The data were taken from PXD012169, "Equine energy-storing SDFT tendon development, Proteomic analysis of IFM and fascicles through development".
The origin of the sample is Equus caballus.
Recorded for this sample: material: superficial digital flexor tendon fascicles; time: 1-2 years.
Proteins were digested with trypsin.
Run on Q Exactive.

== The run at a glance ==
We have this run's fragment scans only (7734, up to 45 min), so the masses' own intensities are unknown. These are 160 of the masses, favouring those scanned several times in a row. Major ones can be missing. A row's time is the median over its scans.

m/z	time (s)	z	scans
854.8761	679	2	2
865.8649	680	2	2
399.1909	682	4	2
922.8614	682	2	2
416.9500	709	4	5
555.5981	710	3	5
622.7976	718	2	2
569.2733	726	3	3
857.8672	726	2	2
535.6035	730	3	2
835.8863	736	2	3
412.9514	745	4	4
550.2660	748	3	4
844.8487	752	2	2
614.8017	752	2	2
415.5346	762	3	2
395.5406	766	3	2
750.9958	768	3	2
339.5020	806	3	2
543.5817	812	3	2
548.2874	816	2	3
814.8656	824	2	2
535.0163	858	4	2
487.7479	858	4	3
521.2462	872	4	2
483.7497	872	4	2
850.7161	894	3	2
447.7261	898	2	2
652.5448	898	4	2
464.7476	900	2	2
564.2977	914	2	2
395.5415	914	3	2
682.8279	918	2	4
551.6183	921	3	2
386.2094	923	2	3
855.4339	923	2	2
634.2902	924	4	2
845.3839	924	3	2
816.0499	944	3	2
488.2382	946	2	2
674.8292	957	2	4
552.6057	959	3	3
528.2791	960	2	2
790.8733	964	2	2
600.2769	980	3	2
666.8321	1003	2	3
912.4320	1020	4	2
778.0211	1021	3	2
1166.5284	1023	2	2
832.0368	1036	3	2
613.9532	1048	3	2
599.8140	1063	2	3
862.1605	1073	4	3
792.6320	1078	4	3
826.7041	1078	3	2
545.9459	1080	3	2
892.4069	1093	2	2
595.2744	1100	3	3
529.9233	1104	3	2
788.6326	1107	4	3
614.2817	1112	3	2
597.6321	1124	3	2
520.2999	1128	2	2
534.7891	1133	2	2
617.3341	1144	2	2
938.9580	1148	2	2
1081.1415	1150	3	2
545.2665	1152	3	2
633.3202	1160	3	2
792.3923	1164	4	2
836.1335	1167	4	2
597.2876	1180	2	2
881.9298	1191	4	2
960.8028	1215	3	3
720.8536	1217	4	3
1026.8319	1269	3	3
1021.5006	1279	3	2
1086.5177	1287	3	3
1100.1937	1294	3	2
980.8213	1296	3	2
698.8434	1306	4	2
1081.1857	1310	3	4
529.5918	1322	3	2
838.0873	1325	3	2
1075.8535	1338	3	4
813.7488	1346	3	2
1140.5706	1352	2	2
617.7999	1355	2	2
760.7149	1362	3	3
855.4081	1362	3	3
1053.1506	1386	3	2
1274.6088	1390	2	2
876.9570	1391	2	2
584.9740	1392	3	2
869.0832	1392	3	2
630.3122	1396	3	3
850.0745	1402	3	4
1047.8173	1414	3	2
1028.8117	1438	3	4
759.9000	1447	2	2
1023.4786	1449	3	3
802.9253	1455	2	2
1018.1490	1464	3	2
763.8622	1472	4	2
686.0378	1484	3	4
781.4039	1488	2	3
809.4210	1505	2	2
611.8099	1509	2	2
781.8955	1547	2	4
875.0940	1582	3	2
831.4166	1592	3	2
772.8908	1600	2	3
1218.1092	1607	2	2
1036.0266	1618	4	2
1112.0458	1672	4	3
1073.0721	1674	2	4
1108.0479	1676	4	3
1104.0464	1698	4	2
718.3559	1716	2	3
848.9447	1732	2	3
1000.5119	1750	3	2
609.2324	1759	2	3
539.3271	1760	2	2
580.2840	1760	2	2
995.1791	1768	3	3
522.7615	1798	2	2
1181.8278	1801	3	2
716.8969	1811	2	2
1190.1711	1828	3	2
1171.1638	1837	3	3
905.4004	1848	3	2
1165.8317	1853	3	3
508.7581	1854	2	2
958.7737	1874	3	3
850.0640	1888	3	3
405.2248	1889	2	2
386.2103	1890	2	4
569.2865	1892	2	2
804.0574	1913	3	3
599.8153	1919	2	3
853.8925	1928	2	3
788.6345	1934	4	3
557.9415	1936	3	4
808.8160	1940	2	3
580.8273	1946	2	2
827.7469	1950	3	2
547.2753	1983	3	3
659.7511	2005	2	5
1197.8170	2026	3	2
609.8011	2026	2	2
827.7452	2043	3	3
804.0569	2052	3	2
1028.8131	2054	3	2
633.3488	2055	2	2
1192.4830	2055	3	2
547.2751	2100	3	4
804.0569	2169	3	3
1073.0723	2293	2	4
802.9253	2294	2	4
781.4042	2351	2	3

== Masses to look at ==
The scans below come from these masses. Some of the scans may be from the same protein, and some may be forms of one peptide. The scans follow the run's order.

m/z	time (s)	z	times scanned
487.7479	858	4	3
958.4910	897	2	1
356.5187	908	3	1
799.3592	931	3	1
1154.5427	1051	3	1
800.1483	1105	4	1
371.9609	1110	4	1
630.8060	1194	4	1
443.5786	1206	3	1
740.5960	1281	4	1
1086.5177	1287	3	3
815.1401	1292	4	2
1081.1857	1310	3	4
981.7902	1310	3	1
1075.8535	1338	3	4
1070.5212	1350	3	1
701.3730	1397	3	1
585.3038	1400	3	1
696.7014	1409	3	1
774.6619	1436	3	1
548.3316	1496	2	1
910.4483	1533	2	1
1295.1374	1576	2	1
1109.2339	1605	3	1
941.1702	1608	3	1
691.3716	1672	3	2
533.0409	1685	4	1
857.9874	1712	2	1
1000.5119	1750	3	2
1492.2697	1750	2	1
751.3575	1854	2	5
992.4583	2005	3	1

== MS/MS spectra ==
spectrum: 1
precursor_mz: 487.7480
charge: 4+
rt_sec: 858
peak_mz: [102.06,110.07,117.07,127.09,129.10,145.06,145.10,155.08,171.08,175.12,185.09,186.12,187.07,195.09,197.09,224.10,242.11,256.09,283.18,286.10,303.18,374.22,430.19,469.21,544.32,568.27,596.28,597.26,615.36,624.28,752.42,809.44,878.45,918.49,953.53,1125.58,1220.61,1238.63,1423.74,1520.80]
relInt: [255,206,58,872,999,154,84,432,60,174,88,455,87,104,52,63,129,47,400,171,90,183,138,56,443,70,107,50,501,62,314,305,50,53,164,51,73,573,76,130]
Rank 1: no peptide assigned

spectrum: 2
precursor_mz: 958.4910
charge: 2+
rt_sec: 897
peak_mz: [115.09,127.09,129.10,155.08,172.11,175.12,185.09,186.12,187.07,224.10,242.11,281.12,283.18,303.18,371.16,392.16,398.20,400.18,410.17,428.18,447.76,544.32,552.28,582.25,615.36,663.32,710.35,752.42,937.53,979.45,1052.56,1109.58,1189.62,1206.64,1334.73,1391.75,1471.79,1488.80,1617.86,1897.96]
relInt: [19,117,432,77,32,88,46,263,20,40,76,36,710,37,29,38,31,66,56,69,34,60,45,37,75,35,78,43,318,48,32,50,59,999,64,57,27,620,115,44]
Rank 1: GPSGEPGKPGDKGHAGLAGAR, very strong
Interpreted peaks: 127.09 is a2 | 155.08 is b2 | 175.12 is y1 | 185.09 is int(PS) | 186.12 is int(GK) | 187.07 is int(GE) | 224.10 is b3-H2O | 242.11 is b3 | 281.12 is b4-H2O | 283.18 is int(PGK) | 303.18 is y3 | 371.16 is int(PSGE) | 398.20 is int(KPGD) | 400.18 is a5 | 410.17 is b5-H2O | 428.18 is b5 | 544.32 is y6 | 552.28 is int(PGKPGD) | 582.25 is b7 | 615.36 is y7 | 710.35 is b8 | 752.42 is y8 | 937.53 is y10 | 979.45 is b11 | 1052.56 is y11 | 1109.58 is y12 | 1206.64 is y13 | 1334.73 is y14 | 1391.75 is y15 | 1471.79 is y16-NH3 | 1488.80 is y16

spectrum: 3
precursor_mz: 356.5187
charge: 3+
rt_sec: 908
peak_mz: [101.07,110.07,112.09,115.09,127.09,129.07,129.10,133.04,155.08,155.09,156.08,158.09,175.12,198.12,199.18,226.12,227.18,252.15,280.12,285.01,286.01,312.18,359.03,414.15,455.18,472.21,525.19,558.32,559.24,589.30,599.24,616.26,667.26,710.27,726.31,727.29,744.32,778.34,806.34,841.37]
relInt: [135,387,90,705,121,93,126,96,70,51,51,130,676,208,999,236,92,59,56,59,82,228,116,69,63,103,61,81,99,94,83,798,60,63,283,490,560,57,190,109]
Rank 1: IIPQGSC(cam)HR, very strong
Interpreted peaks: 101.07 is Imm-Q | 110.07 is Imm-H | 112.09 is Imm-R-NH3 | 133.04 is Imm-C(cam) | 158.09 is y1-NH3 | 175.12 is y1 | 198.12 is int(PQ-CO) | 199.18 is a2 | 226.12 is int(PQ) | 227.18 is b2 | 280.12 is y4^2+ | 312.18 is y2 | 455.18 is y3-NH3 | 472.21 is y3 | 559.24 is y4 | 599.24 is y5-NH3 | 616.26 is y5 | 667.26 is int(PQGSC(cam)H) | 726.31 is y6-H2O | 727.29 is y6-NH3 | 744.32 is y6 | 841.37 is y7

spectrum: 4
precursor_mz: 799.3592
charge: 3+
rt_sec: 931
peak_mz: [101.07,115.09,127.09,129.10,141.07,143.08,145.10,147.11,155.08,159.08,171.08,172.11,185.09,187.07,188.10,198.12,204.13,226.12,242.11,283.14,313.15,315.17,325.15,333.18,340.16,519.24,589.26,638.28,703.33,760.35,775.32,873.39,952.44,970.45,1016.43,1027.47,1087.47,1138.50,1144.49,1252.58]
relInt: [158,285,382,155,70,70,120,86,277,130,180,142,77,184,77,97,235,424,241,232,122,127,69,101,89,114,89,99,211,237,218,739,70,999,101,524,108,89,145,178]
Rank 1: unidentified

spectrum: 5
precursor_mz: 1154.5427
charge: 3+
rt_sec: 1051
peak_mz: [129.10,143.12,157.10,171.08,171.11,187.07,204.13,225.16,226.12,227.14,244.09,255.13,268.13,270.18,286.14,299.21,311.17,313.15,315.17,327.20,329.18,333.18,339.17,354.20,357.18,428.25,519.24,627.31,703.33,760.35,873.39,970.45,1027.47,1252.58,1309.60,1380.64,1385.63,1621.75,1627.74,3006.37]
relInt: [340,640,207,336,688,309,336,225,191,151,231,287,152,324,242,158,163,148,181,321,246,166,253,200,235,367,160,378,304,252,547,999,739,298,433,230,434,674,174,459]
Rank 1: none found

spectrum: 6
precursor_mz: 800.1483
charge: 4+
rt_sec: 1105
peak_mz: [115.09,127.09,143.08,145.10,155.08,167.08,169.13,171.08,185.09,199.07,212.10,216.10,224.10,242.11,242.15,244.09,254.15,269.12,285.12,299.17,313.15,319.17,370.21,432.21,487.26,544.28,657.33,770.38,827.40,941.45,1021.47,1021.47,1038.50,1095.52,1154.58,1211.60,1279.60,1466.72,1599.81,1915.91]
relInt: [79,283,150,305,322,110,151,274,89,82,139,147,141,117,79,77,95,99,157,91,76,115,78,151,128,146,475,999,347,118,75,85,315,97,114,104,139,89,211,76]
Rank 1: GTKGP(ox)KGENGP(ox)VGPTGPVGAAGPSGPNGP(ox)P(ox)GPAGSR, very weak
Interpreted peaks: 115.09 is int(AA-CO) | 127.09 is int(GP-CO) | 143.08 is int(AA) | 155.08 is int(GP) | 167.08 is int(PS-H2O) | 171.08 is int(GP(ox)) | 185.09 is int(PS) | 212.10 is int(PN) | 216.10 is int(AGS) | 224.10 is int(GPS-H2O) | 242.11 is int(GPS) | 242.15 is int(P(ox)K) | 244.09 is int(EN) | 254.15 is int(VGP) | 269.12 is int(GPN) | 285.12 is int(NGP(ox)) | 299.17 is int(KGP(ox)) | 313.15 is int(GPTG) | 319.17 is y3 | 487.26 is y5 | 544.28 is y6 | 657.33 is y7 | 770.38 is y8 | 827.40 is y9 | 941.45 is y10 | 1021.47 is y11-NH3 | 1038.50 is y11 | 1095.52 is y12 | 1154.58 is b12 | 1211.60 is b13 | 1279.60 is y14 | 1466.72 is b16

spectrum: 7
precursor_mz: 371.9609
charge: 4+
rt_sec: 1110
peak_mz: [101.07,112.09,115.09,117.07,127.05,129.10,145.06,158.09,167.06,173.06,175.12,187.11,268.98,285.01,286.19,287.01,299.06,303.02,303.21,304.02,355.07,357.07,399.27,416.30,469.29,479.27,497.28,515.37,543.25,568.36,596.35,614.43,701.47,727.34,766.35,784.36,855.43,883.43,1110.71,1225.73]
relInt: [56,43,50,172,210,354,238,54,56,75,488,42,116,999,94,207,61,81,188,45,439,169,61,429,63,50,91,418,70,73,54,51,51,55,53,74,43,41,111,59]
Rank 1: SGDDVRGPSVVLKR, very strong
Interpreted peaks: 112.09 is Imm-R-NH3 | 117.07 is a2 | 127.05 is b2-H2O | 145.06 is b2 | 158.09 is y1-NH3 | 173.06 is int(GD) | 175.12 is y1 | 187.11 is int(SV) | 286.19 is y2-NH3 | 303.21 is y2 | 399.27 is y3-NH3 | 416.30 is y3 | 515.37 is y4 | 614.43 is y5 | 701.47 is y6 | 766.35 is b8-H2O | 784.36 is b8 | 1110.71 is y10 | 1225.73 is y11

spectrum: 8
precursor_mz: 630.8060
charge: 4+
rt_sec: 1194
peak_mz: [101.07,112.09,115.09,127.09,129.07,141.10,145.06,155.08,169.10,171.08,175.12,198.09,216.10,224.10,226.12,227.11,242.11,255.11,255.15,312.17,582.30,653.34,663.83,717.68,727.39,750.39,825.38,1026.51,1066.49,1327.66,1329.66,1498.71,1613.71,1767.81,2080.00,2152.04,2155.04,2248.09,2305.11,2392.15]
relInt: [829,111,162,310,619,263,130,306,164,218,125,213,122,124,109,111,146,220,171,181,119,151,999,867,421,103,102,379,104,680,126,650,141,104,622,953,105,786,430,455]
Rank 1: GASGPAGVRGPN(deam)GDSGRP(ox)GEPGLMGPR, strong
Interpreted peaks: 101.07 is a2 | 112.09 is Imm-R-NH3 | 127.09 is int(GP-CO) | 129.07 is b2 | 141.10 is int(PA-CO) | 145.06 is int(SG) | 155.08 is int(GP) | 169.10 is int(PA) | 171.08 is int(P(ox)G) | 175.12 is y1 | 198.09 is b3-H2O | 216.10 is b3 | 224.10 is int(SGP-H2O) | 226.12 is int(GPA) | 242.11 is int(SGP) | 255.11 is b4-H2O | 255.15 is y2-NH3 | 312.17 is y3-NH3 | 663.83 is y13^2+ | 717.68 is y22^3+ | 727.39 is y7 | 1026.51 is y10 | 1498.71 is y15 | 1767.81 is y18 | 2080.00 is y21 | 2248.09 is y23 | 2305.11 is y24 | 2392.15 is y25

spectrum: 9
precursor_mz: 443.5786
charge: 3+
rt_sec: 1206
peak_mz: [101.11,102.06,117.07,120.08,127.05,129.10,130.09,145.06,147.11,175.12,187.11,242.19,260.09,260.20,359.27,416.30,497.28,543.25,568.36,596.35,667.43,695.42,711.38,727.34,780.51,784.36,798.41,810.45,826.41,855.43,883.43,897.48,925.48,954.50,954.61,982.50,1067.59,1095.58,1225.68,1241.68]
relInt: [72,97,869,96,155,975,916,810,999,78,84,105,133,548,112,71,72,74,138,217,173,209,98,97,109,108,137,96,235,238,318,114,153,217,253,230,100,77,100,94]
Against scan 7, this peptide measures about 156.10 Da lighter. Recurring here: scan 7's b2 and b8. Shifted by that mass: scan 7's y2 to 147.11 (y1 here), y3 to 260.20 (y2 here), y4 to 359.27 (y3 here), y10 to 954.61 (y9 here).
Rank 1: SGDDVRGPSVVLK, very strong
Interpreted peaks: 101.11 is Imm-K | 117.07 is a2 | 127.05 is b2-H2O | 129.10 is y1-H2O | 130.09 is y1-NH3 | 145.06 is b2 | 147.11 is y1 | 187.11 is int(SV) | 242.19 is y2-H2O | 260.09 is b3 | 260.20 is y2 | 359.27 is y3 | 784.36 is b8 | 954.61 is y9 | 1241.68 is y12

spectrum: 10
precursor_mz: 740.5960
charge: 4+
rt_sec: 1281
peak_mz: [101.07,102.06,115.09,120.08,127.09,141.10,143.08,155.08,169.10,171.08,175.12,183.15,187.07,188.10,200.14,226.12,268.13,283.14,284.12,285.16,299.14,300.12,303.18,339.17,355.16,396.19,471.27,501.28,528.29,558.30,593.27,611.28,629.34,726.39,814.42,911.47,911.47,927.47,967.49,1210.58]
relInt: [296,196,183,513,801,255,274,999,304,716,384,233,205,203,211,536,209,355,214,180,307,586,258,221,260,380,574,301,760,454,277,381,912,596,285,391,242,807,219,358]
Rank 1: GPP(ox)GASGAP(ox)GPQGFQGPAGEP(ox)GEPGQTGPAGAR, very weak or GPP(ox)GASGAP(ox)GPQGFQGPAGEPGEP(ox)GQTGPAGAR, very weak
Localization is not certain.
Interpreted peaks under the best match: 101.07 is Imm-Q | 102.06 is Imm-E | 120.08 is Imm-F | 127.09 is a2 | 141.10 is int(PA-CO) | 143.08 is int(P(ox)G-CO) | 155.08 is b2 | 169.10 is int(PA) | 171.08 is int(P(ox)G) | 175.12 is y1 | 187.07 is int(GE) | 226.12 is int(PQ) | 268.13 is b3 | 283.14 is int(GPQ) | 284.12 is int(GEP) | 299.14 is int(GAP(ox)G) | 300.12 is int(GEP(ox)) | 303.18 is y3 | 339.17 is int(PP(ox)GA) | 355.16 is int(PAGE) | 396.19 is b5 | 471.27 is y5 | 528.29 is y6 | 593.27 is b8-H2O | 611.28 is b8 | 629.34 is y7 | 814.42 is y9 | 911.47 is y10 | 1210.58 is y13

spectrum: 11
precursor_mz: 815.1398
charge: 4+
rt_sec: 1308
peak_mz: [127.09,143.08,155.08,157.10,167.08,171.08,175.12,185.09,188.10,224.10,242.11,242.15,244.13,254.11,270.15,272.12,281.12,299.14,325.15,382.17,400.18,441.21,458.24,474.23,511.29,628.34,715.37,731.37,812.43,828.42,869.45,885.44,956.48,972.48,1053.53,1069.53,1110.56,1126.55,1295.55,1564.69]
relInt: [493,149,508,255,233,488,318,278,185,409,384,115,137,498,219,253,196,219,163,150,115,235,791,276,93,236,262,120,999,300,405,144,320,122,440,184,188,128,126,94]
Rank 1: GPSGP(ox)P(ox)GP(ox)DGNKGEP(ox)GVLGAP(ox)GTAGPSGPSGLPGER, very weak
Interpreted peaks: 127.09 is a2 | 143.08 is int(GP(ox)-CO) | 155.08 is b2 | 157.10 is int(GV) | 167.08 is int(PS-H2O) | 171.08 is int(GP(ox)) | 175.12 is y1 | 185.09 is int(PS) | 224.10 is b3-H2O | 242.11 is b3 | 242.15 is int(LGA) | 254.11 is int(P(ox)GT-H2O) | 270.15 is int(P(ox)GV) | 272.12 is int(P(ox)GT) | 281.12 is b4-H2O | 299.14 is b4 | 400.18 is int(P(ox)GTAG) | 441.21 is y4-NH3 | 458.24 is y4 | 511.29 is int(P(ox)GVLGA) | 628.34 is y6 | 715.37 is y7 | 812.43 is y8 | 869.45 is y9 | 956.48 is y10 | 1053.53 is y11 | 1110.56 is y12 | 1295.55 is b14 | 1564.69 is b17

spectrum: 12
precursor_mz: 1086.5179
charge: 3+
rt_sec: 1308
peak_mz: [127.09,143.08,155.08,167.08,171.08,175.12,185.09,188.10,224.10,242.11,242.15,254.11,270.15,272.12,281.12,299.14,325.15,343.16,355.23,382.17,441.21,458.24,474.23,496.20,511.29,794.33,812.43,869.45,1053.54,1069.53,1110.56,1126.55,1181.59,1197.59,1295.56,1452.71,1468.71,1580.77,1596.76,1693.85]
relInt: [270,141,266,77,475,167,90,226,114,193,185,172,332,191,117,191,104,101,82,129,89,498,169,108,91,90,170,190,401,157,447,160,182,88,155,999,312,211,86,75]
Rank 1: GPSGP(ox)P(ox)GP(ox)DGNKGEP(ox)GVLGAP(ox)GTAGPSGPSGLPGER, very weak
Interpreted peaks: 127.09 is a2 | 143.08 is int(GP(ox)-CO) | 155.08 is b2 | 167.08 is int(PS-H2O) | 171.08 is int(GP(ox)) | 175.12 is y1 | 185.09 is int(PS) | 224.10 is b3-H2O | 242.11 is b3 | 242.15 is int(LGA) | 254.11 is int(P(ox)GT-H2O) | 270.15 is int(P(ox)GV) | 272.12 is int(P(ox)GT) | 281.12 is b4-H2O | 299.14 is b4 | 343.16 is int(AP(ox)GT) | 441.21 is y4-NH3 | 458.24 is y4 | 511.29 is int(P(ox)GVLGA) | 812.43 is y8 | 869.45 is y9 | 1053.54 is y11 | 1110.56 is y12 | 1181.59 is y13 | 1295.56 is b14 | 1452.71 is y16 | 1580.77 is y18 | 1693.85 is y19

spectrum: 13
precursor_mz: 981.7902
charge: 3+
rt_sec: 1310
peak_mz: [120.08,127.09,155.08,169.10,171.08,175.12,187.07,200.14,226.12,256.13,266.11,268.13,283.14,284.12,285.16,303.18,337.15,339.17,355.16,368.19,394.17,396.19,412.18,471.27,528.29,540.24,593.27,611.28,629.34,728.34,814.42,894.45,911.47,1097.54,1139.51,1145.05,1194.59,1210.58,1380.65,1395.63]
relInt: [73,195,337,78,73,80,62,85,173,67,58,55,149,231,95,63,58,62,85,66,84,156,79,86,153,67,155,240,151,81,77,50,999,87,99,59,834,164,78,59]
Rank 1: GPP(ox)GASGAP(ox)GPQGFQGPAGEPGEPGQTGPAGAR, very weak
Interpreted peaks: 120.08 is Imm-F | 127.09 is a2 | 155.08 is b2 | 169.10 is int(PA) | 171.08 is int(P(ox)G) | 175.12 is y1 | 187.07 is int(GE) | 226.12 is int(PQ) | 256.13 is int(TGP) | 266.11 is int(GEP-H2O) | 268.13 is b3 | 283.14 is int(GPQ) | 284.12 is int(GEP) | 303.18 is y3 | 339.17 is int(PP(ox)GA) | 355.16 is int(PAGE) | 368.19 is a5 | 396.19 is b5 | 412.18 is int(EPGQ) | 471.27 is y5 | 528.29 is y6 | 540.24 is b7 | 593.27 is b8-H2O | 611.28 is b8 | 629.34 is y7 | 814.42 is y9 | 894.45 is y10-NH3 | 911.47 is y10 | 1097.54 is y12 | 1194.59 is y13 | 1380.65 is y15 | 1395.63 is b16

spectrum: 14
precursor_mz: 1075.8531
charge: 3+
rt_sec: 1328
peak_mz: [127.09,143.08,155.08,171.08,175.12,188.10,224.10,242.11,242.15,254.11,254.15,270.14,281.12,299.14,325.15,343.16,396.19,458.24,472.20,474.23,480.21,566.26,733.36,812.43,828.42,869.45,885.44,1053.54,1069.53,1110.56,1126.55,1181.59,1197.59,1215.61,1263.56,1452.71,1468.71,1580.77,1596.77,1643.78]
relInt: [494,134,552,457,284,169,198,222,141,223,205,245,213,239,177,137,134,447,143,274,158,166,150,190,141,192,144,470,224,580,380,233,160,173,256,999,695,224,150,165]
Rank 1: GPSGPP(ox)GPDGNKGEP(ox)GVLGAP(ox)GTAGPSGPSGLPGER, very weak
Interpreted peaks: 127.09 is a2 | 143.08 is int(P(ox)G-CO) | 155.08 is b2 | 171.08 is int(P(ox)G) | 175.12 is y1 | 224.10 is b3-H2O | 242.11 is b3 | 242.15 is int(LGA) | 270.14 is int(P(ox)GV) | 281.12 is b4-H2O | 299.14 is b4 | 325.15 is int(GPP(ox)G) | 343.16 is int(AP(ox)GT) | 396.19 is b5 | 458.24 is y4 | 480.21 is int(PP(ox)GPD) | 566.26 is b7 | 812.43 is y8 | 869.45 is y9 | 1053.54 is y11 | 1110.56 is y12 | 1181.59 is y13 | 1215.61 is y27-H2O^2+ | 1263.56 is b14 | 1452.71 is y16 | 1580.77 is y18

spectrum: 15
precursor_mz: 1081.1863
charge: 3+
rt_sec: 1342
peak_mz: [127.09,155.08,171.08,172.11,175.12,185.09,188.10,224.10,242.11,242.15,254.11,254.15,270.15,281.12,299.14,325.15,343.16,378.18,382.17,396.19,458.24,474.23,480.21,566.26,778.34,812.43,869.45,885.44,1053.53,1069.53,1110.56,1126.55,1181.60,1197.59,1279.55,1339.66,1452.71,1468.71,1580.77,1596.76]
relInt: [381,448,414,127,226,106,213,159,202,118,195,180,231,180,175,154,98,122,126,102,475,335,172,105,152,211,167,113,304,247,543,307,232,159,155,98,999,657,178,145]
Rank 1: GPSGPP(ox)GP(ox)DGNKGEP(ox)GVLGAP(ox)GTAGPSGPSGLPGER, weak
Interpreted peaks: 127.09 is a2 | 155.08 is b2 | 171.08 is int(P(ox)G) | 175.12 is y1 | 185.09 is int(PS) | 224.10 is b3-H2O | 242.11 is b3 | 242.15 is int(LGA) | 270.15 is int(P(ox)GV) | 281.12 is b4-H2O | 299.14 is b4 | 325.15 is int(GPP(ox)G) | 343.16 is int(AP(ox)GT) | 378.18 is b5-H2O | 396.19 is b5 | 458.24 is y4 | 566.26 is b7 | 812.43 is y8 | 869.45 is y9 | 1053.53 is y11 | 1110.56 is y12 | 1181.60 is y13 | 1279.55 is b14 | 1339.66 is y15 | 1452.71 is y16 | 1580.77 is y18

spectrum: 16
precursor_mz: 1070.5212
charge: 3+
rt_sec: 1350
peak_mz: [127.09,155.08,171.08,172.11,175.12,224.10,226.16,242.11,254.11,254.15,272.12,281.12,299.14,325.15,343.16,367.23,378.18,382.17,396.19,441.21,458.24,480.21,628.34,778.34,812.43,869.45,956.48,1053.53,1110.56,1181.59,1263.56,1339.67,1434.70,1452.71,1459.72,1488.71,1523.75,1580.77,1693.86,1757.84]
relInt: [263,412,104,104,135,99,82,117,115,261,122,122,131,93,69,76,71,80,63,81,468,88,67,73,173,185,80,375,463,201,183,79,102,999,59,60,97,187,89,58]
Rank 1: GPSGPP(ox)GPDGNKGEPGVLGAP(ox)GTAGPSGPSGLPGER, moderate
Interpreted peaks: 127.09 is a2 | 155.08 is b2 | 171.08 is int(P(ox)G) | 175.12 is y1 | 224.10 is b3-H2O | 242.11 is b3 | 254.11 is int(P(ox)GT-H2O) | 254.15 is int(PGV) | 272.12 is int(P(ox)GT) | 281.12 is b4-H2O | 299.14 is b4 | 325.15 is int(GPP(ox)G) | 343.16 is int(AP(ox)GT) | 367.23 is int(PGVL) | 378.18 is b5-H2O | 396.19 is b5 | 441.21 is y4-NH3 | 458.24 is y4 | 480.21 is int(PP(ox)GPD) | 628.34 is y6 | 778.34 is b9 | 812.43 is y8 | 869.45 is y9 | 956.48 is y10 | 1053.53 is y11 | 1110.56 is y12 | 1181.59 is y13 | 1263.56 is b14 | 1339.67 is y15 | 1434.70 is y16-H2O | 1452.71 is y16 | 1523.75 is y17 | 1580.77 is y18 | 1693.86 is y19 | 1757.84 is b20

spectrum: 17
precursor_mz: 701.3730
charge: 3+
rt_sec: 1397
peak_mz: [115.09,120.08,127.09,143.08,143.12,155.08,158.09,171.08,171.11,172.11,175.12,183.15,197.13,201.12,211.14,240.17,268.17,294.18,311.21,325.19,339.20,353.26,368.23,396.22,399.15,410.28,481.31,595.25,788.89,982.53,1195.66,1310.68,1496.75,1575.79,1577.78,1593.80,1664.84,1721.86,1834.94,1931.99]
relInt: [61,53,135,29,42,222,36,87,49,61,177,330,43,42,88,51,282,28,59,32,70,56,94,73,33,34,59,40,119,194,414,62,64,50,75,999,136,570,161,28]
Rank 1: LGPLGAPGEDGRP(ox)GPP(ox)GSIGIR, very weak
Interpreted peaks: 127.09 is int(GP-CO) | 143.08 is int(P(ox)G-CO) | 143.12 is a2 | 155.08 is int(GP) | 158.09 is y1-NH3 | 171.08 is int(P(ox)G) | 171.11 is b2 | 175.12 is y1 | 183.15 is int(PL-CO) | 201.12 is int(SI) | 211.14 is int(PL) | 240.17 is a3 | 268.17 is b3 | 325.19 is int(GPLG) | 339.20 is int(PLGA) | 399.15 is int(PGED) | 788.89 is y16-NH3^2+ | 982.53 is y10 | 1195.66 is y12 | 1310.68 is y13 | 1496.75 is y15 | 1575.79 is y16-H2O | 1593.80 is y16 | 1664.84 is y17 | 1721.86 is y18 | 1834.94 is y19 | 1931.99 is y20

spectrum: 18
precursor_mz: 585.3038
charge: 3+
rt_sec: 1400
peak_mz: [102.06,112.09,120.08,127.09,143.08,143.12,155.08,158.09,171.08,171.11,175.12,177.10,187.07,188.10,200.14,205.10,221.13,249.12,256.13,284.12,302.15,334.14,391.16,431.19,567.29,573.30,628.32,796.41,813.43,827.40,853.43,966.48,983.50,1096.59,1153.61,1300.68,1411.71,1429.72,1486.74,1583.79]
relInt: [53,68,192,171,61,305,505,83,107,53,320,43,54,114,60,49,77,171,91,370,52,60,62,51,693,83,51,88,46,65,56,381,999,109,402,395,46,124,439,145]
Rank 1: GLPGEFGLP(ox)GPAGARGER, moderate
Interpreted peaks: 102.06 is Imm-E | 112.09 is Imm-R-NH3 | 120.08 is Imm-F | 127.09 is int(PG-CO) | 143.08 is int(P(ox)G-CO) | 143.12 is a2 | 155.08 is int(PG) | 158.09 is y1-NH3 | 171.08 is int(P(ox)G) | 171.11 is b2 | 175.12 is y1 | 177.10 is int(FG-CO) | 187.07 is int(GE) | 205.10 is int(FG) | 284.12 is int(PGE) | 334.14 is int(GEF) | 391.16 is int(GEFG) | 431.19 is int(PGEF) | 628.32 is y6-NH3 | 796.41 is y8-NH3 | 813.43 is y8 | 853.43 is y9-NH3 | 966.48 is y10-NH3 | 983.50 is y10 | 1096.59 is y11 | 1153.61 is y12 | 1300.68 is y13 | 1411.71 is y14-H2O | 1429.72 is y14 | 1486.74 is y15 | 1583.79 is y16

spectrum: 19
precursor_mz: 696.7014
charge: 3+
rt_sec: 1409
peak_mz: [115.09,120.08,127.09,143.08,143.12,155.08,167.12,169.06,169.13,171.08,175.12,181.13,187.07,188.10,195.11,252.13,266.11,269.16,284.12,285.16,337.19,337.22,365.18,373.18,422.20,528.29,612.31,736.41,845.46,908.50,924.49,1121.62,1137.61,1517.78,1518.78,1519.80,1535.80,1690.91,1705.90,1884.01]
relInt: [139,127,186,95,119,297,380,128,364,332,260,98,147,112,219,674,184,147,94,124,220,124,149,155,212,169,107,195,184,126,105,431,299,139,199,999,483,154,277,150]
Rank 1: EGPVGLP(ox)GIDGRP(ox)GP(ox)IGPAGAR, weak
Interpreted peaks: 169.06 is b2-H2O | 175.12 is y1 | 187.07 is b2 | 266.11 is b3-H2O | 284.12 is b3 | 365.18 is b4-H2O | 422.20 is b5-H2O | 528.29 is y6 | 612.31 is int(P(ox)GIDGR) | 924.49 is y10 | 1137.61 is y12 | 1517.78 is y16-H2O | 1518.78 is y16-NH3 | 1535.80 is y16 | 1705.90 is y18 | 1884.01 is y20-H2O

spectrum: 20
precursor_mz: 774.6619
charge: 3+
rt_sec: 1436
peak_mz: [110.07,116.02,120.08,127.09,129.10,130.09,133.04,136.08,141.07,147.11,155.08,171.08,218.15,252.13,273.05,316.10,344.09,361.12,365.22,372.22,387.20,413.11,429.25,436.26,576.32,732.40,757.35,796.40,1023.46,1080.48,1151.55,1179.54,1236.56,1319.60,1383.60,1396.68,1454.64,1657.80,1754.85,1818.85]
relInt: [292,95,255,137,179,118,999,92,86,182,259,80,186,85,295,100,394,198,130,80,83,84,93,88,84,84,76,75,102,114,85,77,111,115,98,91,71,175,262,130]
Rank 1: C(pyrocam)EAC(cam)PPGYSGPTHEGVGM(ox)AFAK, very weak or C(pyrocam)EAC(cam)PP(ox)GYSGPTHEGVGMAFAK, very weak
Localization is not certain.
Interpreted peaks under the best match: 110.07 is Imm-H | 116.02 is a1 | 120.08 is Imm-F | 129.10 is y1-H2O | 130.09 is y1-NH3 | 133.04 is Imm-C(cam) | 136.08 is Imm-Y | 147.11 is y1 | 218.15 is y2 | 252.13 is int(PPG) | 273.05 is b2 | 316.10 is a3 | 344.09 is b3 | 361.12 is int(EAC(cam)) | 365.22 is y3 | 436.26 is y4 | 576.32 is y6-CH4SO | 732.40 is y8-CH4SO | 796.40 is y8 | 1657.80 is y17-CH4SO | 1754.85 is y18-CH4SO | 1818.85 is y18

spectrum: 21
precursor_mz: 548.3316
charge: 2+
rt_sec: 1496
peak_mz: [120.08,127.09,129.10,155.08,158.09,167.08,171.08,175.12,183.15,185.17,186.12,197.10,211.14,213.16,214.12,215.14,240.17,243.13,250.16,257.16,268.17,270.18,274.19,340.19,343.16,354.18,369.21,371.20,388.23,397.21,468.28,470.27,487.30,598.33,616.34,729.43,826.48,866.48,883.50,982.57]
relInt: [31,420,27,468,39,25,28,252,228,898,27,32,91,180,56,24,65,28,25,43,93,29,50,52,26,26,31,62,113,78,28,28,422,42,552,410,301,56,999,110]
Rank 1: IVGPLEVNVR, very strong
Interpreted peaks: 127.09 is int(GP-CO) | 155.08 is int(GP) | 158.09 is y1-NH3 | 175.12 is y1 | 183.15 is int(PL-CO) | 185.17 is a2 | 186.12 is int(VN-CO) | 211.14 is int(PL) | 213.16 is b2 | 214.12 is int(VN) | 215.14 is int(LE-CO) | 243.13 is int(LE) | 257.16 is y2-NH3 | 268.17 is int(GPL) | 270.18 is b3 | 274.19 is y2 | 340.19 is int(PLE) | 343.16 is int(EVN) | 371.20 is y3-NH3 | 388.23 is y3 | 397.21 is int(GPLE) | 470.27 is y4-NH3 | 487.30 is y4 | 598.33 is y5-H2O | 616.34 is y5 | 729.43 is y6 | 826.48 is y7 | 866.48 is y8-NH3 | 883.50 is y8 | 982.57 is y9

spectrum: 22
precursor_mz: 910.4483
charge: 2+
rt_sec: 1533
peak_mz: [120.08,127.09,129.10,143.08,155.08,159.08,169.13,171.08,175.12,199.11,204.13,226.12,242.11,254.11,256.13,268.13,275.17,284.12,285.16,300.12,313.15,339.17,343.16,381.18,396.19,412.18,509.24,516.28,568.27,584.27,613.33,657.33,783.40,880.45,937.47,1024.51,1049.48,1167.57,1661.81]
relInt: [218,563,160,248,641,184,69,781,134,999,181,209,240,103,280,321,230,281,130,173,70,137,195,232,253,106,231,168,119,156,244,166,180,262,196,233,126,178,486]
Rank 1: TGP(ox)P(ox)GPSGISGPP(ox)GPP(ox)GAAGK, very weak or TGPP(ox)GP(ox)SGISGPP(ox)GPP(ox)GAAGK, very weak
Localization is not certain.
Interpreted peaks under the best match: 129.10 is y1-H2O | 159.08 is b2 | 204.13 is y2 | 242.11 is int(GPS) | 254.11 is b3-H2O | 268.13 is int(P(ox)GP) | 275.17 is y3 | 284.12 is int(GP(ox)P(ox)) | 313.15 is int(P(ox)GAA) | 339.17 is int(PP(ox)GA) | 381.18 is int(P(ox)P(ox)GP) | 412.18 is int(P(ox)GPSG) | 509.24 is int(P(ox)GPP(ox)GA) | 516.28 is y6 | 613.33 is y7 | 783.40 is y9 | 880.45 is y10 | 937.47 is y11 | 1024.51 is y12 | 1661.81 is y19

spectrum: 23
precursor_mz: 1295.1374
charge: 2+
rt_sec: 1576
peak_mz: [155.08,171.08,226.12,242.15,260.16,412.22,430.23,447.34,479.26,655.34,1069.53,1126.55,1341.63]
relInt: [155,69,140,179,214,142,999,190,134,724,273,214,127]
Rank 1: GSDGSVGPVGPAGPIGSAGPP(ox)GFPGAP(ox)GP(ox)K, very weak
Interpreted peaks: 155.08 is int(GP) | 171.08 is int(P(ox)G) | 226.12 is int(GPA) | 242.15 is y2-H2O | 260.16 is y2 | 412.22 is y4-H2O | 430.23 is y4 | 479.26 is int(PVGPAG) | 655.34 is y7 | 1069.53 is y11 | 1126.55 is y12 | 1341.63 is y15

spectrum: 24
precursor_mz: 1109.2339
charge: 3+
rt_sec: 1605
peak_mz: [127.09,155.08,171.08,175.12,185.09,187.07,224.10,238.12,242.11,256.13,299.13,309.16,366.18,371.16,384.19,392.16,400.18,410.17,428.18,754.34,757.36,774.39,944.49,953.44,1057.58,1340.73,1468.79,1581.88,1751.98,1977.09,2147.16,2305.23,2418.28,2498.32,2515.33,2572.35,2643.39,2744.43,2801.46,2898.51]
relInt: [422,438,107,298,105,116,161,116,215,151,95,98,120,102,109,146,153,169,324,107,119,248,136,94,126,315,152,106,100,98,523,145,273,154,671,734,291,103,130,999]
Rank 1: GPSGEPGTAGPP(ox)GTP(ox)GPQGLLGAP(ox)GILGLP(ox)GSRGER, moderate
Interpreted peaks: 127.09 is a2 | 155.08 is b2 | 171.08 is int(P(ox)G) | 175.12 is y1 | 185.09 is int(PS) | 187.07 is int(GE) | 224.10 is b3-H2O | 238.12 is int(PGT-H2O) | 242.11 is b3 | 256.13 is int(PGT) | 299.13 is b4 | 371.16 is int(PSGE) | 384.19 is int(PGTAG) | 400.18 is a5 | 410.17 is b5-H2O | 428.18 is b5 | 754.34 is b9 | 757.36 is y7-NH3 | 774.39 is y7 | 944.49 is y9 | 1057.58 is y10 | 1340.73 is y13 | 1468.79 is y15 | 1581.88 is y16 | 1751.98 is y18 | 1977.09 is y20 | 2147.16 is y22 | 2305.23 is y24 | 2418.28 is y25 | 2498.32 is y26-NH3 | 2515.33 is y26 | 2572.35 is y27 | 2643.39 is y28 | 2744.43 is y29 | 2801.46 is y30 | 2898.51 is y31

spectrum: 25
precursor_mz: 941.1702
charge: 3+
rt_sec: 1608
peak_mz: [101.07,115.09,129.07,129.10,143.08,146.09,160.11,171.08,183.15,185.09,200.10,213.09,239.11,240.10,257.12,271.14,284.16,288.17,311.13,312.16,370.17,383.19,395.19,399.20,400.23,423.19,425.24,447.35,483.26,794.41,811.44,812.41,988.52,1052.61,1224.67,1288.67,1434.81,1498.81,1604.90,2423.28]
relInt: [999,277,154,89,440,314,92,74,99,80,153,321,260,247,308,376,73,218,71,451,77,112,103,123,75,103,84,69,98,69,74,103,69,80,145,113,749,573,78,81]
Rank 1: AAQQPDVLTTGAGIPIGDKLNIM(ox)TAGPR, very weak or AAQQPDVLTTGAGIPIGDKLNIMTAGP(ox)R, very weak
Localization is not certain.
Interpreted peaks under the best match: 101.07 is Imm-Q | 115.09 is a2 | 143.08 is b2 | 271.14 is b3 | 312.16 is int(PDV) | 383.19 is int(PIGD) | 399.20 is b4 | 400.23 is y4 | 425.24 is int(PDVL) | 811.44 is y8-CH4SO | 988.52 is y9 | 1052.61 is y10-CH4SO | 1224.67 is y12-CH4SO | 1288.67 is y12 | 1434.81 is y14-CH4SO | 1498.81 is y14 | 2423.28 is y24

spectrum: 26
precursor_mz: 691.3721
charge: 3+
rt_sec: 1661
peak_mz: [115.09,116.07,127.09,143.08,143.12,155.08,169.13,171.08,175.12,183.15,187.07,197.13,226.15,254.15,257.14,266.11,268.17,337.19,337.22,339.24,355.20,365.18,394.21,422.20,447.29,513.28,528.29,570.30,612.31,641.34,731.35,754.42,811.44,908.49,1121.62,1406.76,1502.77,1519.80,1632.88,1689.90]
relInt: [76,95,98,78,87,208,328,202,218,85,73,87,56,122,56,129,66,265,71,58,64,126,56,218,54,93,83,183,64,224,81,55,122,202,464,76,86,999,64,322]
Rank 1: EGPVGLP(ox)GIDGRPGP(ox)IGPAGAR, moderate
Interpreted peaks: 127.09 is int(GP-CO) | 143.08 is int(P(ox)G-CO) | 155.08 is int(GP) | 169.13 is int(PV-CO) | 171.08 is int(P(ox)G) | 175.12 is y1 | 187.07 is b2 | 197.13 is int(PV) | 254.15 is int(GPV) | 266.11 is b3-H2O | 268.17 is int(IGP) | 365.18 is b4-H2O | 422.20 is b5-H2O | 528.29 is y6 | 612.31 is int(P(ox)GIDGR) | 754.42 is y8 | 811.44 is y9 | 908.49 is y10 | 1121.62 is y12 | 1406.76 is y15 | 1502.77 is y16-NH3 | 1519.80 is y16 | 1632.88 is y17 | 1689.90 is y18

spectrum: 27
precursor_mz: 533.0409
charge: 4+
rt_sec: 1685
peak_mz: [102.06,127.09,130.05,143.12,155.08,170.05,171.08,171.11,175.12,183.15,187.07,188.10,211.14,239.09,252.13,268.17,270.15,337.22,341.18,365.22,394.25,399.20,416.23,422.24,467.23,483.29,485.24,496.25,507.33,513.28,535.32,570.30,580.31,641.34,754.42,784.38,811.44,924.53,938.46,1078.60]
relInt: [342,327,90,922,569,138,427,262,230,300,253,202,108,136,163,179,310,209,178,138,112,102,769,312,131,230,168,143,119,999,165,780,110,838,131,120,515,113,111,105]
Rank 1: GLP(ox)GVAGSLGEPGPLGIAGPP(ox)GAR, very weak
Interpreted peaks: 102.06 is Imm-E | 127.09 is int(PG-CO) | 143.12 is a2 | 155.08 is int(PG) | 171.08 is int(P(ox)G) | 171.11 is b2 | 175.12 is y1 | 183.15 is int(PL-CO) | 187.07 is int(GE) | 211.14 is int(PL) | 252.13 is int(PGP) | 268.17 is int(GPL) | 270.15 is int(P(ox)GV) | 341.18 is b4 | 365.22 is int(PGPL) | 399.20 is y4-NH3 | 416.23 is y4 | 422.24 is b5-H2O | 485.24 is int(P(ox)GVAGS) | 496.25 is y5-NH3 | 513.28 is y5 | 535.32 is int(PGPLGI) | 570.30 is y6 | 641.34 is y7 | 754.42 is y8 | 811.44 is y9 | 924.53 is y10 | 1078.60 is y12

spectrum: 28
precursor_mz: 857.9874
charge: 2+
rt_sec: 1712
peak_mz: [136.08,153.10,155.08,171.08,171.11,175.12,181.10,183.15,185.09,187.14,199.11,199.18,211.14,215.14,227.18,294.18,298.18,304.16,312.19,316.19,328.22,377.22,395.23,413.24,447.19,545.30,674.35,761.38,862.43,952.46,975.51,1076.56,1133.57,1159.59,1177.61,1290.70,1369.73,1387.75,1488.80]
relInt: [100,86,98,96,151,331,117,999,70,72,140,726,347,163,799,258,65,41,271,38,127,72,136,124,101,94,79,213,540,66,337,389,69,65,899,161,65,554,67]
Rank 1: LLTPITTLTSEQIQ(deam)R, strong or LLTPITTLTSEQ(deam)IQR, very weak
Localization is not certain.
Interpreted peaks under the best match: 171.11 is int(TP-CO) | 175.12 is y1 | 181.10 is int(TP-H2O) | 183.15 is int(PI-CO) | 187.14 is int(LT-CO) | 199.11 is int(TP) | 199.18 is a2 | 211.14 is int(PI) | 215.14 is int(LT) | 227.18 is b2 | 294.18 is int(LTP-H2O) | 298.18 is int(ITT-H2O) | 304.16 is y2 | 312.19 is int(LTP) | 316.19 is int(ITT) | 328.22 is b3 | 413.24 is int(TPIT) | 545.30 is y4 | 674.35 is y5 | 761.38 is y6 | 862.43 is y7 | 975.51 is y8 | 1076.56 is y9 | 1159.59 is y10-H2O | 1177.61 is y10 | 1290.70 is y11 | 1369.73 is y12-H2O | 1387.75 is y12 | 1488.80 is y13

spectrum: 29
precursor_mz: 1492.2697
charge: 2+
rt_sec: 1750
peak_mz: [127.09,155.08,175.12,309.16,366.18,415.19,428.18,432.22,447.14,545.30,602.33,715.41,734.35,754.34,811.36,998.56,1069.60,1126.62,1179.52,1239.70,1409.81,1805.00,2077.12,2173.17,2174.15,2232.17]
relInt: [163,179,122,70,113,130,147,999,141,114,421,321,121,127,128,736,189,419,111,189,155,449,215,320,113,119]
Rank 1: GPSGEPGTAGPP(ox)GTP(ox)GPQGLLGAP(ox)GILGLP(ox)GSR, very weak
Interpreted peaks: 127.09 is a2 | 155.08 is b2 | 175.12 is y1 | 415.19 is y4-NH3 | 428.18 is b5 | 432.22 is y4 | 545.30 is y5 | 602.33 is y6 | 715.41 is y7 | 754.34 is b9 | 811.36 is b10 | 998.56 is y10 | 1069.60 is y11 | 1126.62 is y12 | 1179.52 is b14 | 1239.70 is y13 | 1409.81 is y15 | 1805.00 is y19 | 2173.17 is y23

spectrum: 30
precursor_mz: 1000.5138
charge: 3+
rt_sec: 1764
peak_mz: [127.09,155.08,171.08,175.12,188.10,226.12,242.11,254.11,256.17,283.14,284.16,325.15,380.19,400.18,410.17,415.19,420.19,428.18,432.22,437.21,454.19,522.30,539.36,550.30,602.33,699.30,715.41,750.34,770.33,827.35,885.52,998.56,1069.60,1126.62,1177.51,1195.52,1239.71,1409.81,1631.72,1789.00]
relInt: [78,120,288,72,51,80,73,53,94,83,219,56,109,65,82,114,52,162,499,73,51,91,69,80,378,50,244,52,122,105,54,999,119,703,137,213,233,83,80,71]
Rank 1: GPSGEP(ox)GTAGPP(ox)GTP(ox)GPQGLLGAP(ox)GILGLP(ox)GSR, moderate
Interpreted peaks: 127.09 is a2 | 155.08 is b2 | 171.08 is int(P(ox)G) | 175.12 is y1 | 226.12 is int(PQ) | 242.11 is b3 | 283.14 is int(GPQ) | 284.16 is int(P(ox)GI) | 325.15 is int(GPP(ox)G) | 400.18 is a5 | 410.17 is b5-H2O | 415.19 is y4-NH3 | 428.18 is b5 | 432.22 is y4 | 602.33 is y6 | 699.30 is b8 | 715.41 is y7 | 770.33 is b9 | 827.35 is b10 | 885.52 is y9 | 998.56 is y10 | 1069.60 is y11 | 1126.62 is y12 | 1177.51 is b14-H2O | 1195.52 is b14 | 1239.71 is y13 | 1409.81 is y15

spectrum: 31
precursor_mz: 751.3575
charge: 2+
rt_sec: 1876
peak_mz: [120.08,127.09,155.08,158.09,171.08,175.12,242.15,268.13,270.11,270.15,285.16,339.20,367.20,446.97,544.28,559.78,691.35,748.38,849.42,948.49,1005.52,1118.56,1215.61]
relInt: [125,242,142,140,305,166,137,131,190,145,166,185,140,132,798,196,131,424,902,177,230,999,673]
Rank 1: GDGGPP(ox)GVTGFP(ox)GAAGR, moderate
Interpreted peaks: 120.08 is Imm-F | 127.09 is int(GP-CO) | 155.08 is int(GP) | 158.09 is y1-NH3 | 171.08 is int(P(ox)G) | 175.12 is y1 | 268.13 is int(GPP(ox)) | 270.15 is int(P(ox)GV) | 367.20 is int(PP(ox)GV) | 544.28 is y6 | 559.78 is y12^2+ | 691.35 is y7 | 748.38 is y8 | 849.42 is y9 | 948.49 is y10 | 1005.52 is y11 | 1118.56 is y12 | 1215.61 is y13

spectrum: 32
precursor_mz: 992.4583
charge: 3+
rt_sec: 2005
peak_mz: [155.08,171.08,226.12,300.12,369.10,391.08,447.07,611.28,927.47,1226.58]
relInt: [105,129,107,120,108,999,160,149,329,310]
Rank 1: GPP(ox)GASGAP(ox)GPQGFQGPAGEP(ox)GEP(ox)GQTGPAGAR, very weak
Interpreted peaks: 155.08 is b2 | 226.12 is int(GPA) | 300.12 is int(GEP(ox)) | 611.28 is b8 | 927.47 is y10 | 1226.58 is y13

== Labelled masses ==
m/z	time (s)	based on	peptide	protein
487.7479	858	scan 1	unlabelled	-
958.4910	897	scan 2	GPSGEPGKPGDKGHAGLAGAR	COL1A2
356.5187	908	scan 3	IIPQGSC(cam)HR	CILP
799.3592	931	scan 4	unlabelled	-
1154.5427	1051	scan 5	unlabelled	-
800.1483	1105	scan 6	GTKGP(ox)KGENGP(ox)VGPTGPVGAAGPSGPNGP(ox)P(ox)GPAGSR (only a guess)	COL1A2, if the peptide is right
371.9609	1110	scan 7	SGDDVRGPSVVLKR	COL6A3
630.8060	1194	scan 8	GASGPAGVRGPN(deam)GDSGRP(ox)GEPGLMGPR	COL1A2
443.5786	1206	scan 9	SGDDVRGPSVVLK	COL6A3
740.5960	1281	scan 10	GPP(ox)GASGAP(ox)GPQGFQGPAGEP(ox)GEPGQTGPAGAR (only a guess)	COL1A2, if the peptide is right
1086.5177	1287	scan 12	GPSGP(ox)P(ox)GP(ox)DGNKGEP(ox)GVLGAP(ox)GTAGPSGPSGLPGER (only a guess)	COL1A2, if the peptide is right
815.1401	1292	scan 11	GPSGP(ox)P(ox)GP(ox)DGNKGEP(ox)GVLGAP(ox)GTAGPSGPSGLPGER (only a guess)	COL1A2, if the peptide is right
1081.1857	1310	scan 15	GPSGPP(ox)GP(ox)DGNKGEP(ox)GVLGAP(ox)GTAGPSGPSGLPGER (only a guess)	COL1A2, if the peptide is right
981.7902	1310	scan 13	GPP(ox)GASGAP(ox)GPQGFQGPAGEPGEPGQTGPAGAR (only a guess)	COL1A2, if the peptide is right
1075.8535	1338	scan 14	GPSGPP(ox)GPDGNKGEP(ox)GVLGAP(ox)GTAGPSGPSGLPGER (only a guess)	COL1A2, if the peptide is right
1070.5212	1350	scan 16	GPSGPP(ox)GPDGNKGEPGVLGAP(ox)GTAGPSGPSGLPGER (uncertain)	COL1A2, if the peptide is right
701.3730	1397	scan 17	LGPLGAPGEDGRP(ox)GPP(ox)GSIGIR (only a guess)	COL5A2, if the peptide is right
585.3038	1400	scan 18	GLPGEFGLP(ox)GPAGARGER (uncertain)	COL1A2, if the peptide is right
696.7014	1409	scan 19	EGPVGLP(ox)GIDGRP(ox)GP(ox)IGPAGAR (only a guess)	COL1A2, if the peptide is right
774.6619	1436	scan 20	C(pyrocam)EAC(cam)PPGYSGPTHEGVGM(ox)AFAK (only a guess)	COMP, if the peptide is right
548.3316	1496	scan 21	IVGPLEVNVR	CILP
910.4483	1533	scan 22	TGP(ox)P(ox)GPSGISGPP(ox)GPP(ox)GAAGK (only a guess)	COL1A2, if the peptide is right
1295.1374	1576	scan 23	GSDGSVGPVGPAGPIGSAGPP(ox)GFPGAP(ox)GP(ox)K (only a guess)	COL1A2, if the peptide is right
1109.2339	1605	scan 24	GPSGEPGTAGPP(ox)GTP(ox)GPQGLLGAP(ox)GILGLP(ox)GSRGER (uncertain)	COL1A2, if the peptide is right
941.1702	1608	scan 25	AAQQPDVLTTGAGIPIGDKLNIM(ox)TAGPR (only a guess)	CAT, if the peptide is right
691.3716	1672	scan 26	EGPVGLP(ox)GIDGRPGP(ox)IGPAGAR (uncertain)	COL1A2, if the peptide is right
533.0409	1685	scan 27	GLP(ox)GVAGSLGEPGPLGIAGPP(ox)GAR (only a guess)	COL1A2, if the peptide is right
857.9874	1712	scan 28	LLTPITTLTSEQIQ(deam)R (site uncertain)	COL6A3
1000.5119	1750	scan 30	GPSGEP(ox)GTAGPP(ox)GTP(ox)GPQGLLGAP(ox)GILGLP(ox)GSR (uncertain)	COL1A2, if the peptide is right
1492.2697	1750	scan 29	GPSGEPGTAGPP(ox)GTP(ox)GPQGLLGAP(ox)GILGLP(ox)GSR (only a guess)	COL1A2, if the peptide is right
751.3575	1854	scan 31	GDGGPP(ox)GVTGFP(ox)GAAGR (uncertain)	COL1A2, if the peptide is right
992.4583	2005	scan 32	GPP(ox)GASGAP(ox)GPQGFQGPAGEP(ox)GEP(ox)GQTGPAGAR (only a guess)	COL1A2, if the peptide is right

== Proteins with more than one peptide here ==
- Scans 2 and 8: 2 peptides of Collagen type I alpha 2 chain (COL1A2, F6RTI8). These scans cover residues 422-448 and 497-517 of its 1364 residues. Scans 6, 10, 11, 12, 13, 14, 15, 16, 18, 19, 22, 23, 24, 26, 27, 29, 30, 31 and 32 may belong here too.
- Scans 3 and 21: 2 peptides of Cartilage intermediate layer protein (CILP, F7C2J3). These scans cover residues 971-980 and 1038-1046 of its 1195 residues.
- Scans 7, 9 and 28: 3 peptides of Collagen alpha-3(VI) chain (COL6A3, A0A5F5PTP6). These scans cover residues 1250-1263 and 1510-1524 of its 3273 residues.